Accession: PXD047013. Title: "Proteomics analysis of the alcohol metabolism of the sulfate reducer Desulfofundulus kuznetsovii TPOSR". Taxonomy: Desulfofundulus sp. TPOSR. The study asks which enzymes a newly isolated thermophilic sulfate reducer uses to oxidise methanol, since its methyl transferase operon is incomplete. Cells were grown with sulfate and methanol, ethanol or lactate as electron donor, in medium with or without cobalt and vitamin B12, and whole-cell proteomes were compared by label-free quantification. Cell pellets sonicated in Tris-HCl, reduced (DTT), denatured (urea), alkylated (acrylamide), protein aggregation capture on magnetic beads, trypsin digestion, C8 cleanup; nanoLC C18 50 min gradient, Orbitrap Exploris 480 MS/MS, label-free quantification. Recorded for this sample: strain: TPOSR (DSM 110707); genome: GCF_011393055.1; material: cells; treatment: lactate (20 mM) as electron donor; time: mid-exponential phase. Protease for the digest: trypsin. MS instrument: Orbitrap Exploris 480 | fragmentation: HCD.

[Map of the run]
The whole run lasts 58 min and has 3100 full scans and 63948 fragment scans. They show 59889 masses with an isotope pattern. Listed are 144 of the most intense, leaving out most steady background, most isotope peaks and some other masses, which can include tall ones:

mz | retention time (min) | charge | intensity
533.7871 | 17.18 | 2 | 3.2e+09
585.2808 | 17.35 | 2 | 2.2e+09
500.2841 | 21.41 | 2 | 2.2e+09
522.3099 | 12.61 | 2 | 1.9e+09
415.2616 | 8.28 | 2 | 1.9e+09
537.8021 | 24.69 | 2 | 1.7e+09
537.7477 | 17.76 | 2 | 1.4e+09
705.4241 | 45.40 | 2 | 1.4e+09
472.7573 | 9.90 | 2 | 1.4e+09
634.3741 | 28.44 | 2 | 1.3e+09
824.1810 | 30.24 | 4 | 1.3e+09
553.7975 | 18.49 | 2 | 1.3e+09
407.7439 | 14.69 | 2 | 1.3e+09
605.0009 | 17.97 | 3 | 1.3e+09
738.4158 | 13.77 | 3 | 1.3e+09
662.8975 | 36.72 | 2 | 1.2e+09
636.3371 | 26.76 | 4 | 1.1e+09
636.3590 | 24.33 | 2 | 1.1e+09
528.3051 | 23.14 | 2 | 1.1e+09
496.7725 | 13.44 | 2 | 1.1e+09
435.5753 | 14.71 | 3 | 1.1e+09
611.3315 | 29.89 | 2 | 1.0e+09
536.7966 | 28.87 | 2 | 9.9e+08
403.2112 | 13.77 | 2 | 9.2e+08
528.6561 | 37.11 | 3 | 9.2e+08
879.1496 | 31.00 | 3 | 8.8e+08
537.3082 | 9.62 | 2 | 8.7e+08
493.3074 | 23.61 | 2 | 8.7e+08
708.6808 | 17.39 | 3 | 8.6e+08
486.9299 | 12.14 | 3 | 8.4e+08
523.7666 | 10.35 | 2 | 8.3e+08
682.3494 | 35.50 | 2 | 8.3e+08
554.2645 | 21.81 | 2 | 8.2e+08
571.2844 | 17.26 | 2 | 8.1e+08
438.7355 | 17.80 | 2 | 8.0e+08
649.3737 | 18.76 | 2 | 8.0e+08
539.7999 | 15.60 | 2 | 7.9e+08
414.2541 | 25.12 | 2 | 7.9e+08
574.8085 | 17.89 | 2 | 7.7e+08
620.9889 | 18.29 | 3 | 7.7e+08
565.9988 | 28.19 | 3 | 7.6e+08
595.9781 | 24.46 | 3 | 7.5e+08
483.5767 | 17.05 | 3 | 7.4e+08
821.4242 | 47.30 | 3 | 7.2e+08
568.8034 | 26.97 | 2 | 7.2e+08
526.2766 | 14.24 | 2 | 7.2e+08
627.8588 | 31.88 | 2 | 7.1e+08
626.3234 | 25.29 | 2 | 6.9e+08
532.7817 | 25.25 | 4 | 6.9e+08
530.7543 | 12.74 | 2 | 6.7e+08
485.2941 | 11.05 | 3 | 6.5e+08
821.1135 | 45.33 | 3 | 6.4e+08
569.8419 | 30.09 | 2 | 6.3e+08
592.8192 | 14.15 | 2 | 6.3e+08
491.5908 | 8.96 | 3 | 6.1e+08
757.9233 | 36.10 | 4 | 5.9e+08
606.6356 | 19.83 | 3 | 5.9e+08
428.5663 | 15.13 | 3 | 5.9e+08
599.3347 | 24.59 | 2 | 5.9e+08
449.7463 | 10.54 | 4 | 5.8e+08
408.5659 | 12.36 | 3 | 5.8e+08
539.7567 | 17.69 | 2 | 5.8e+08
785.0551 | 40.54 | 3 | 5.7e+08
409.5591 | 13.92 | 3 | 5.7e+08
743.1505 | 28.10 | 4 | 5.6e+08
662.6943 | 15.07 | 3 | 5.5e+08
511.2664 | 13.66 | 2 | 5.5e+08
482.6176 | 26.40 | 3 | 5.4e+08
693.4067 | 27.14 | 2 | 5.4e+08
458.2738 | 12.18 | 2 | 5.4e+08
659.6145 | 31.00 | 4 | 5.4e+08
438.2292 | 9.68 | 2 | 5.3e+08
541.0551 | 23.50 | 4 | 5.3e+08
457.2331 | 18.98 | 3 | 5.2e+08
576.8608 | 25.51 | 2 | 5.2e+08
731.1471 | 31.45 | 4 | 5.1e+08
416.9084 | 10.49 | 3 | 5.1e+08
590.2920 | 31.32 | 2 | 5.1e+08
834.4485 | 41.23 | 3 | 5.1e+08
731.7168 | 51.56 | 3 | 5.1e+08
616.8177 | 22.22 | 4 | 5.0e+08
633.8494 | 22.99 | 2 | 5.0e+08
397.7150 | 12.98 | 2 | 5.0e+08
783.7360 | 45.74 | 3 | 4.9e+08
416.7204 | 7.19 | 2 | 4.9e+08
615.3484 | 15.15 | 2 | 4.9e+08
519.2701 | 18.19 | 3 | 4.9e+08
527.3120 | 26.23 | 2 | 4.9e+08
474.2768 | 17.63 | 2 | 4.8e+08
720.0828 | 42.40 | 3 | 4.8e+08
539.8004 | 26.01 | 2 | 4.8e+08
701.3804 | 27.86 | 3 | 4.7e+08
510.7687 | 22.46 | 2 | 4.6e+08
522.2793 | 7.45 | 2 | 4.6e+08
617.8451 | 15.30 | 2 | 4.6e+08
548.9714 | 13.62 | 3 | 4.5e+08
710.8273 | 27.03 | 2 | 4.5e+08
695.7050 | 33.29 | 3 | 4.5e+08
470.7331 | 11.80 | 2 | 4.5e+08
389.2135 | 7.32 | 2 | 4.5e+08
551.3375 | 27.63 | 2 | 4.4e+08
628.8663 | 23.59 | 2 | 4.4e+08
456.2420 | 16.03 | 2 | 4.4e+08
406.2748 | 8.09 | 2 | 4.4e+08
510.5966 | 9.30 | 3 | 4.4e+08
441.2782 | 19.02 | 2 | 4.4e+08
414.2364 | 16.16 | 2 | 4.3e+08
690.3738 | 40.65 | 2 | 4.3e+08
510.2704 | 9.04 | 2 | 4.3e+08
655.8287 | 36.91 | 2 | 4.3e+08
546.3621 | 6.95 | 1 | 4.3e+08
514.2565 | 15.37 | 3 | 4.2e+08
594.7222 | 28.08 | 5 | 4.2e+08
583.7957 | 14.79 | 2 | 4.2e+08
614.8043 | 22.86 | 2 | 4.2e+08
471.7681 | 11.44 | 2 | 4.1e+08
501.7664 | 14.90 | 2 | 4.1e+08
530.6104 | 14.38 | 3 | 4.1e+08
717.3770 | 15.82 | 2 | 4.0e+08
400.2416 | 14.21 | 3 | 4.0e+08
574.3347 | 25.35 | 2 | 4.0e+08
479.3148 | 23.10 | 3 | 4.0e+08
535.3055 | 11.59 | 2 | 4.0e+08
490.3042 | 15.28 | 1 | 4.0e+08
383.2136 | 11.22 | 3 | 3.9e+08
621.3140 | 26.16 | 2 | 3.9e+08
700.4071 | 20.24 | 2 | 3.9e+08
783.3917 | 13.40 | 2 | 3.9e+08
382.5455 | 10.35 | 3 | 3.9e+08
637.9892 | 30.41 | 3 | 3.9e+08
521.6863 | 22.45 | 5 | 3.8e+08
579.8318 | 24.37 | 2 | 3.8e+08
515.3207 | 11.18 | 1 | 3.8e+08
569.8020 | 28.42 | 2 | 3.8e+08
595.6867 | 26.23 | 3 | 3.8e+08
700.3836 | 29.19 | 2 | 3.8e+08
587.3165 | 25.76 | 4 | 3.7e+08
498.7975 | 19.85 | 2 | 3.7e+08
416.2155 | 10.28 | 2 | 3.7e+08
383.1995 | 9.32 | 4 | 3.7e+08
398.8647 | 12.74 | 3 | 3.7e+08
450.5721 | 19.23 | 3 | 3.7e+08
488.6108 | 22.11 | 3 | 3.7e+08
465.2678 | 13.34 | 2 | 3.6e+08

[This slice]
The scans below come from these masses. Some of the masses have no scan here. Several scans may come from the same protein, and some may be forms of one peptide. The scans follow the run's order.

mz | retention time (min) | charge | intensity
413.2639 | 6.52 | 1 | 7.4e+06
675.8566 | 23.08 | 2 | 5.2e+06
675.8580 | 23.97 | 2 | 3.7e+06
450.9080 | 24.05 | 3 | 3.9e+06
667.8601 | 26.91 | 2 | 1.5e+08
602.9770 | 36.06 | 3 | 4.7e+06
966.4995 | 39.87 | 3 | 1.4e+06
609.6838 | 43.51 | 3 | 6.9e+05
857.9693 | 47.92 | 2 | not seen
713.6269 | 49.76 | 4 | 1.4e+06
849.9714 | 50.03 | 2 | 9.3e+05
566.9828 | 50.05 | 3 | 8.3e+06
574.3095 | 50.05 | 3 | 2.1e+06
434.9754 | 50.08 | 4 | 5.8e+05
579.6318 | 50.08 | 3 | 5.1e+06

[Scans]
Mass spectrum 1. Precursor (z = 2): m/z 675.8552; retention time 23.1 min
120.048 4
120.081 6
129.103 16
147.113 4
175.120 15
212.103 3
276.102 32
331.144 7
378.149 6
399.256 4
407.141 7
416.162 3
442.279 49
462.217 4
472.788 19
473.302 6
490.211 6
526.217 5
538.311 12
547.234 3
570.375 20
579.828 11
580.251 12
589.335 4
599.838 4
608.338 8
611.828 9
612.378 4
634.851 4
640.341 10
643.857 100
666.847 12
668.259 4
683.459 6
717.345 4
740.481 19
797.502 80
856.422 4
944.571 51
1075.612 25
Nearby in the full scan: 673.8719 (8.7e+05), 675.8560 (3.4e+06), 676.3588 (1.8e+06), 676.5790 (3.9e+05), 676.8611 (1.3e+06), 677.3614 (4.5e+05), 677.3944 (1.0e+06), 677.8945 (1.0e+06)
Fragment annotation:
175.120 y1
442.279 y4
570.375 y5
683.459 y6
740.481 y7
797.502 y8
399.256 y8 2+
944.571 y9
472.788 y9 2+
1075.612 y10
538.311 y10 2+
611.828 y11 2+
640.341 y12 2+
276.102 b3
407.141 b4
668.259 b7
579.828 y11-CH4SO 2+
608.338 y12-CH4SO 2+
212.103 b3-CH4SO
490.211 b5-CH4SO
547.234 b6-CH4SO
717.345 b8-CH4SO
643.857 p-CH4SO 2+
666.847 p-H2O 2+
120.081 Imm-F
Peptide call: AGM[+15.9949]MFGGIKPGLR
Certainty: 99%
Other contenders: none in contention
Protein: CO-methylating acetyl-CoA synthase (SAMN02745219_00980, A0A1M6DN89, Desulfofundulus thermosubterraneus)

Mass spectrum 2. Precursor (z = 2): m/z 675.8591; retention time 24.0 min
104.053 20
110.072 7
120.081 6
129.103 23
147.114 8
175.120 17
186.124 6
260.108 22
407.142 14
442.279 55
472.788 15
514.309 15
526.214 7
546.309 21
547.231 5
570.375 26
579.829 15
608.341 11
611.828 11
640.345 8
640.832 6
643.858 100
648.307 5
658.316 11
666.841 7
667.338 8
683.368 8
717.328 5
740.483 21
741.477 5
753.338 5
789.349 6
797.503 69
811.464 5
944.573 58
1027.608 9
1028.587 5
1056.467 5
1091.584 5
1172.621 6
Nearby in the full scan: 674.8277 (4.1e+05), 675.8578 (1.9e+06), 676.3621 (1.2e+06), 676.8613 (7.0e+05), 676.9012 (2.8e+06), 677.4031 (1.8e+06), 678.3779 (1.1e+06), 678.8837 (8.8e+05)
Same precursor as scan 1. A modification may sit on another residue here, which would move the fragments between the two sites. Recurring here: that scan's y4, y5, y7, y8, y9, y9 2+, y11 2+ and y12 2+.
Fragment annotation:
175.120 y1
442.279 y4
570.375 y5
740.483 y7
797.503 y8
944.573 y9
472.788 y9 2+
546.309 y10 2+
611.828 y11 2+
640.345 y12 2+
260.108 b3
407.142 b4
1027.608 y10-CH4SO
514.309 y10-CH4SO 2+
579.829 y11-CH4SO 2+
608.341 y12-CH4SO 2+
643.858 p-CH4SO 2+
667.338 p-NH3 2+
104.053 Imm-M
120.081 Imm-F
Peptide call: AGMM[+15.9949]FGGIKPGLR
Certainty: 99%
Other contenders: none in contention
Protein: CO-methylating acetyl-CoA synthase (SAMN02745219_00980, A0A1M6DN89, Desulfofundulus thermosubterraneus)

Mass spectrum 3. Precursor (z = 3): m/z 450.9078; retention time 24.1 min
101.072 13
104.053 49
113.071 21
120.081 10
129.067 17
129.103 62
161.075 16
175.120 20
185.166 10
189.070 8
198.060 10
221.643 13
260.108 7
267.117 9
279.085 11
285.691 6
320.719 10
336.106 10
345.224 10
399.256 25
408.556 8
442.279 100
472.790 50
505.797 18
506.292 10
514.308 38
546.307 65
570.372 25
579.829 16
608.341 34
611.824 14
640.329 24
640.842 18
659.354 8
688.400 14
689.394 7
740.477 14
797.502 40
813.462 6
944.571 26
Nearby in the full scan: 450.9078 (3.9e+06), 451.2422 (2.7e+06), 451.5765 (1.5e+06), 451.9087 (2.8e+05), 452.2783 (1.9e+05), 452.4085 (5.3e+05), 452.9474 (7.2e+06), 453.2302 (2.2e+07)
The same neutral mass as scan 2, at another charge and at about the same time. Recurring here: that scan's y4, y5, y7, y8, y9, y9 2+, y10 2+ and y11 2+.
Fragment annotation:
175.120 y1
345.224 y3
442.279 y4
221.643 y4 2+
570.372 y5
285.691 y5 2+
740.477 y7
797.502 y8
399.256 y8 2+
944.571 y9
472.790 y9 2+
546.307 y10 2+
611.824 y11 2+
129.067 b2
260.108 b3
514.308 y10-CH4SO 2+
579.829 y11-CH4SO 2+
101.072 a2
161.075 internal GM-CO
189.070 internal GM
279.085 internal MM[+15.9949]
336.106 internal GMM[+15.9949]
104.053 Imm-M
120.081 Imm-F
Peptide call: AGMM[+15.9949]FGGIKPGLR
Certainty: 99%
Other contenders: none in contention
Protein: CO-methylating acetyl-CoA synthase (SAMN02745219_00980, A0A1M6DN89, Desulfofundulus thermosubterraneus)

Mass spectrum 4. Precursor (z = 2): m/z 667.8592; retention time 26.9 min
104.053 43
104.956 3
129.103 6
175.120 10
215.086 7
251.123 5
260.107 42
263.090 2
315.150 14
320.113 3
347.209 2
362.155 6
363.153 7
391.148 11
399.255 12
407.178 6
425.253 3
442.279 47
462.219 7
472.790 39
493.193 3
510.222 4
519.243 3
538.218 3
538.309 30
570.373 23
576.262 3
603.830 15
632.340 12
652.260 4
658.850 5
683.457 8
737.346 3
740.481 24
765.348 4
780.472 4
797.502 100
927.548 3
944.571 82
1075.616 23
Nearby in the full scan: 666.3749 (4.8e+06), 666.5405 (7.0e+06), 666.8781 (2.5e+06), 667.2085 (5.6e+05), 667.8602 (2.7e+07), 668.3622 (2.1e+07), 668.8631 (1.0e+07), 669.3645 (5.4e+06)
Against scan 1, this peptide measures about 15.99 Da lighter. Recurring here: that scan's y6, y7, y8, y8 2+, y9, y9 2+, y10 and y10 2+. Moved by the same mass, divided by the ion's charge: scan 1's b3 to 260.107, b4 to 391.148, b7 to 652.260, y11 2+ to 603.830, y12 2+ to 632.340.
Fragment annotation:
175.120 y1
442.279 y4
570.373 y5
683.457 y6
740.481 y7
797.502 y8
399.255 y8 2+
944.571 y9
472.790 y9 2+
1075.616 y10
538.309 y10 2+
603.830 y11 2+
632.340 y12 2+
260.107 b3
391.148 b4
538.218 b5
652.260 b7
765.348 b8
425.253 y4-NH3
780.472 y8-NH3
927.548 y9-NH3
363.153 a4
510.222 a5
737.346 a8
658.850 p-H2O 2+
263.090 internal MM
320.113 internal GMM
104.053 Imm-M
Peptide call: AGMMFGGIKPGLR
Certainty: 99%
Other contenders: none in contention
Protein: CO-methylating acetyl-CoA synthase (SAMN02745219_00980, A0A1M6DN89, Desulfofundulus thermosubterraneus)

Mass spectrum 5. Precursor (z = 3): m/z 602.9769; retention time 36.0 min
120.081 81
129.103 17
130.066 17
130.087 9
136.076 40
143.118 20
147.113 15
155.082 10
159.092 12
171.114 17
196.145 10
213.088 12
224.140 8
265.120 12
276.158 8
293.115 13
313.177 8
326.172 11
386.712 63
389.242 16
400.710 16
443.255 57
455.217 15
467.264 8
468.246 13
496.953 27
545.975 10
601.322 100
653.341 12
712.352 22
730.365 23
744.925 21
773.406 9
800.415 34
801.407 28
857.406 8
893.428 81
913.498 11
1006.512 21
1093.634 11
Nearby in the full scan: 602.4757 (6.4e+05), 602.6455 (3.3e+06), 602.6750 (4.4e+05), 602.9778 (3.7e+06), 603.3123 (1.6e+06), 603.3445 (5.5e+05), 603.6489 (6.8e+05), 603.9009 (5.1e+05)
Fragment annotation:
147.113 y1
276.158 y2
389.242 y3
601.322 y5
730.365 y6
893.428 y7
1006.512 y8
468.246 b4
801.407 b6
129.103 y1-H2O
130.087 y1-NH3
130.066 y2-NH3 2+
712.352 y6-H2O
773.406 a6
213.088 internal PD
265.120 internal YE-CO
293.115 internal YE
326.172 internal PDL
455.217 internal EPDL
120.081 Imm-F
136.076 Imm-Y
159.092 Imm-W
Peptide call: [-17.0265]-QIKDWFIYEPDLEK
Certainty: 90%
Other contenders: none in contention
Protein: CO-methylating acetyl-CoA synthase (SAMN02745219_00980, A0A1M6DN89, Desulfofundulus thermosubterraneus)

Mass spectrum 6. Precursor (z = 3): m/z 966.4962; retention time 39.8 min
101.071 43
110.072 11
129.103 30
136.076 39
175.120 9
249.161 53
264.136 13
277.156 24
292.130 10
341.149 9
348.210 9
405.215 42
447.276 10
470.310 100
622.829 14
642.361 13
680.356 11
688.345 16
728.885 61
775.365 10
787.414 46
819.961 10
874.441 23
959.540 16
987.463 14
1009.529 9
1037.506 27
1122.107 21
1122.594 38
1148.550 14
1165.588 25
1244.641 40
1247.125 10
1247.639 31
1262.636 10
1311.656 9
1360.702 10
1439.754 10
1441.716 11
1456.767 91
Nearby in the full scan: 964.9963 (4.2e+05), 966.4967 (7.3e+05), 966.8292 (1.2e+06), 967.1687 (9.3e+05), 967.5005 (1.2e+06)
Fragment annotation:
175.120 y1
470.310 y4
642.361 y6
959.540 y9
1262.636 y11
680.356 y12 2+
1456.767 y13
728.885 y13 2+
1165.588 y21 2+
1247.125 y22 2+
874.441 y23 3+
277.156 b2
405.215 b3
1441.716 b12
1244.641 y11-H2O
622.829 y11-H2O 2+
1439.754 y13-NH3
1148.550 b20-NH3 2+
249.161 a2
264.136 internal QY-CO
292.130 internal QY
341.149 internal PEN
447.276 internal PLHV
688.345 internal PENPLH
101.071 Imm-Q
110.072 Imm-H
136.076 Imm-Y
Peptide call: YLQYSPENPLHVPPW[+15.9949]TGFIGDPVVR
Certainty: 35%
Other contenders: none in contention
Protein: CO-methylating acetyl-CoA synthase (SAMN02745219_00980, A0A1M6DN89, Desulfofundulus thermosubterraneus), if the peptide is right

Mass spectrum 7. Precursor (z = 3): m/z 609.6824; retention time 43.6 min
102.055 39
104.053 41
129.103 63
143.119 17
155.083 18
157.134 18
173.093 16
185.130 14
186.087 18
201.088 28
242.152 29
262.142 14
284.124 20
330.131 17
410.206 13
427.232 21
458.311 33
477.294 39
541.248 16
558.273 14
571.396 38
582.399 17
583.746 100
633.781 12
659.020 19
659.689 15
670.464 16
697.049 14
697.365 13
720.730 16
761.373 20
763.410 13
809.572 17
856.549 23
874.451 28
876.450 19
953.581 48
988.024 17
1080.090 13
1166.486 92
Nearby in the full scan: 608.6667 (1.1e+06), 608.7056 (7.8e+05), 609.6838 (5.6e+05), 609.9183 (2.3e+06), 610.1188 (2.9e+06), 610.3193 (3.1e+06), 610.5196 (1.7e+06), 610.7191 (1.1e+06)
Fragment annotation:
458.311 y4
571.396 y5
670.464 y6
953.581 y9
477.294 y9 2+
761.373 b6
874.451 b7
284.124 internal PGE
102.055 Imm-E
104.053 Imm-M
Peptide call: KMVDWTIPGEVLILGR
Certainty: 90%
Other contenders: none in contention
Protein: CO-methylating acetyl-CoA synthase (SAMN02745219_00980, A0A1M6DN89, Desulfofundulus thermosubterraneus)

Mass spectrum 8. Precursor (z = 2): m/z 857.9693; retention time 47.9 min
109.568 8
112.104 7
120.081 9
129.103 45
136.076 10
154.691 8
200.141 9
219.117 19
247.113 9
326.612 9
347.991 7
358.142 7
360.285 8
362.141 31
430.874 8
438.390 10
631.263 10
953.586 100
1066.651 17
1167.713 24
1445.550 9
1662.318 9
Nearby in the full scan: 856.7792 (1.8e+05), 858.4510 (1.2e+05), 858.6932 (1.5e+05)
Fragment annotation:
953.586 y9
1167.713 y11
247.113 b2
362.141 b3
631.263 b5-H2O
219.117 a2
Peptide call: M[+15.9949]VDWTIPGEVLILGR
Certainty: 90%
Other contenders: none in contention
Protein: CO-methylating acetyl-CoA synthase (SAMN02745219_00980, A0A1M6DN89, Desulfofundulus thermosubterraneus)

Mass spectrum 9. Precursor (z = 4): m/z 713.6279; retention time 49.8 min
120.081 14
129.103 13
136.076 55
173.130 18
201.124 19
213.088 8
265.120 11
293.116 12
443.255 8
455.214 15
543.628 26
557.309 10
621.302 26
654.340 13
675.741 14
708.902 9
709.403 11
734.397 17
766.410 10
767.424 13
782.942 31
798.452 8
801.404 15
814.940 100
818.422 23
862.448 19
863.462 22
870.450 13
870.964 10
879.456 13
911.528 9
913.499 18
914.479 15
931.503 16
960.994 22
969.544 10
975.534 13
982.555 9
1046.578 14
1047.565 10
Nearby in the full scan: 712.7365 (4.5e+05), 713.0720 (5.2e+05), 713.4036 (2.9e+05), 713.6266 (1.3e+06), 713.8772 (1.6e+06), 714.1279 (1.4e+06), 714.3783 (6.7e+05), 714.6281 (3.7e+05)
Fragment annotation:
621.302 y5
734.397 y6
862.448 y7
975.534 y8
1046.578 y9
708.902 y12 2+
766.410 y13 2+
814.940 y14 2+
543.628 y14 3+
879.456 y15 2+
960.994 y16 2+
818.422 b6
931.503 b7
557.309 y5-CH4SO
798.452 y7-CH4SO
911.528 y8-CH4SO
782.942 y14-CH4SO 2+
870.450 y15-H2O 2+
801.404 b6-NH3
913.499 b7-H2O
914.479 b7-NH3
213.088 internal PD
265.120 internal YE-CO
293.116 internal YE
455.214 internal EPDL
120.081 Imm-F
136.076 Imm-Y
709.403 y12 2+ iso1
Peptide call: QIKDWFIYEPDLEKAIQLGM[+15.9949]ELR
Certainty: 99%
Other contenders: none in contention
Protein: CO-methylating acetyl-CoA synthase (SAMN02745219_00980, A0A1M6DN89, Desulfofundulus thermosubterraneus)

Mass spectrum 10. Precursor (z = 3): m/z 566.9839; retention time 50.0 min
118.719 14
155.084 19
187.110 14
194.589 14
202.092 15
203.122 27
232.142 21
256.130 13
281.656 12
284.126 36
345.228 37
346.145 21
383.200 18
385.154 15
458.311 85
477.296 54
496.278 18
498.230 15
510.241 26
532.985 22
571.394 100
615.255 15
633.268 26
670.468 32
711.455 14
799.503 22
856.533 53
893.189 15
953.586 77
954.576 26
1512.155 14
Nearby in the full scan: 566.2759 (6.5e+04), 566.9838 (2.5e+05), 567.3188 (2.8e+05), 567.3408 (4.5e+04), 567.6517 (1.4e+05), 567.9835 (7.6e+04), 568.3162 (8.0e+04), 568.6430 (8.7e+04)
Compared with scan 7, the neutral mass is about 128.10 Da lighter. Recurring here: scan 7's y4, y5, y6, y9 and y9 2+. Moved by the same mass: scan 7's b6 to 633.268 (b5 here).
Fragment annotation:
232.142 y2
345.228 y3
458.311 y4
571.394 y5
670.468 y6
799.503 y7
856.533 y8
953.586 y9
477.296 y9 2+
346.145 b3
633.268 b5
615.255 b5-H2O
203.122 a2
155.084 internal PG
284.126 internal PGE
496.278 internal PGEVL
Peptide call: MVDWTIPGEVLILGR
Certainty: 99%
Other contenders: none in contention
Protein: CO-methylating acetyl-CoA synthase (SAMN02745219_00980, A0A1M6DN89, Desulfofundulus thermosubterraneus)

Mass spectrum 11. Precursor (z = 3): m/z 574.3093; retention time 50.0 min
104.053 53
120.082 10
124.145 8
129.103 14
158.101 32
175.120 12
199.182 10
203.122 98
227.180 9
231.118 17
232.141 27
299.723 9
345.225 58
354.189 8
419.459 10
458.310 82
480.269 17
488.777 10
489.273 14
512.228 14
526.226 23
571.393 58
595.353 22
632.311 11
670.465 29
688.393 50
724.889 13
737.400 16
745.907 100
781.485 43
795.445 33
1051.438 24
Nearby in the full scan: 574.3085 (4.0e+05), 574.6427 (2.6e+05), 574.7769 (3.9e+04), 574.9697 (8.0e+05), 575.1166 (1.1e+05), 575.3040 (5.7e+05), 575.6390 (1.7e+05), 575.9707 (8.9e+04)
Against scan 10, the neutral mass is about 21.98 Da heavier. Recurring here: that scan's y2, y3, y4, y5 and y6.
Fragment annotation:
175.120 y1
232.141 y2
345.225 y3
458.310 y4
571.393 y5
670.465 y6
595.353 y11 2+
688.393 y12 2+
745.907 y13 2+
795.445 y14 2+
231.118 b2
737.400 y13-NH3 2+
203.122 a2
104.053 Imm-M
Peptide call: MVDWTIPGEVLILGR with a sodium ion in place of a proton (+21.982 Da) (unlocalised)
Certainty: 90%
Other contenders: none in contention
Protein: CO-methylating acetyl-CoA synthase (SAMN02745219_00980, A0A1M6DN89, Desulfofundulus thermosubterraneus)

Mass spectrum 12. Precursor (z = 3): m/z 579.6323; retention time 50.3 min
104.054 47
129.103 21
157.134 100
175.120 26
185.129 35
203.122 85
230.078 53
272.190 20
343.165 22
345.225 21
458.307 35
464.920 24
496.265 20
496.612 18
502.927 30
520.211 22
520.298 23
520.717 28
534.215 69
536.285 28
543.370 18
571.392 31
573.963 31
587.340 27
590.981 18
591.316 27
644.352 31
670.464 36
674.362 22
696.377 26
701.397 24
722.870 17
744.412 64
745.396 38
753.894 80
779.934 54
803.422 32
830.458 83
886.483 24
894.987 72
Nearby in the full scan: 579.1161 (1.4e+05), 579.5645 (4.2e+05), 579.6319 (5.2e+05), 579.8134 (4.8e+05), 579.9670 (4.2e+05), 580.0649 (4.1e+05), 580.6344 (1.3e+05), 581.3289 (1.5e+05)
Against scan 10, the neutral mass is about 37.95 Da heavier. Recurring here: that scan's y3, y4, y5 and y6. Moved by the same mass, divided by the ion's charge: that scan's y9 2+ to 496.265.
Fragment annotation:
175.120 y1
345.225 y3
458.307 y4
571.392 y5
670.464 y6
496.265 y9 2+
696.377 y12 2+
753.894 y13 2+
502.927 y13 3+
803.422 y14 2+
203.122 a2
573.963 p-NH3 3+
104.054 Imm-M
Peptide call: MVDWTIPGEVLILGR and a calcium ion in place of two protons (+37.947 Da), position not fixed by the fragments
Certainty: 90%
Other contenders: none in contention
Protein: CO-methylating acetyl-CoA synthase (SAMN02745219_00980, A0A1M6DN89, Desulfofundulus thermosubterraneus)

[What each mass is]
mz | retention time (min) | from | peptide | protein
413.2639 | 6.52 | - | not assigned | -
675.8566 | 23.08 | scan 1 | AGM[+15.9949]MFGGIKPGLR | CO-methylating acetyl-CoA synthase (A0A1M6DN89)
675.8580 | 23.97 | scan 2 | AGMM[+15.9949]FGGIKPGLR | CO-methylating acetyl-CoA synthase (A0A1M6DN89)
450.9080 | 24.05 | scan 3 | AGMM[+15.9949]FGGIKPGLR | CO-methylating acetyl-CoA synthase (A0A1M6DN89)
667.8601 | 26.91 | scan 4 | AGMMFGGIKPGLR | CO-methylating acetyl-CoA synthase (A0A1M6DN89)
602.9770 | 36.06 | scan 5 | [-17.0265]-QIKDWFIYEPDLEK | CO-methylating acetyl-CoA synthase (A0A1M6DN89)
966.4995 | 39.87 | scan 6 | YLQYSPENPLHVPPW[+15.9949]TGFIGDPVVR (only a guess) | CO-methylating acetyl-CoA synthase (A0A1M6DN89), if the peptide is right
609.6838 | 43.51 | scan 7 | KMVDWTIPGEVLILGR | CO-methylating acetyl-CoA synthase (A0A1M6DN89)
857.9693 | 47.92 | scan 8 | M[+15.9949]VDWTIPGEVLILGR | CO-methylating acetyl-CoA synthase (A0A1M6DN89)
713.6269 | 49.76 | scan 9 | QIKDWFIYEPDLEKAIQLGM[+15.9949]ELR | CO-methylating acetyl-CoA synthase (A0A1M6DN89)
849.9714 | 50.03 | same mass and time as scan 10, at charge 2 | MVDWTIPGEVLILGR | CO-methylating acetyl-CoA synthase (A0A1M6DN89)
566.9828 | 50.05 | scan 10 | MVDWTIPGEVLILGR | CO-methylating acetyl-CoA synthase (A0A1M6DN89)
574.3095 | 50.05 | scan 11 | MVDWTIPGEVLILGR with a sodium ion in place of a proton (+21.982 Da); the site is not settled | CO-methylating acetyl-CoA synthase (A0A1M6DN89)
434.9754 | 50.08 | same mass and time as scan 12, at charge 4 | MVDWTIPGEVLILGR + a calcium ion in place of two protons (+37.947 Da) (site open) | CO-methylating acetyl-CoA synthase (A0A1M6DN89)
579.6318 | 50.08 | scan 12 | MVDWTIPGEVLILGR, carrying a calcium ion in place of two protons (+37.947 Da) at an undetermined site | CO-methylating acetyl-CoA synthase (A0A1M6DN89)

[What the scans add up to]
- Scans 1, 2, 3, 4, 5, 7, 8, 9, 10, 11 and 12: 5 peptides of CO-methylating acetyl-CoA synthase (SAMN02745219_00980, A0A1M6DN89, Desulfofundulus thermosubterraneus). These scans cover residues 150-165, 228-240 and 290-312 of its 732 residues. Scan 6 may belong here too.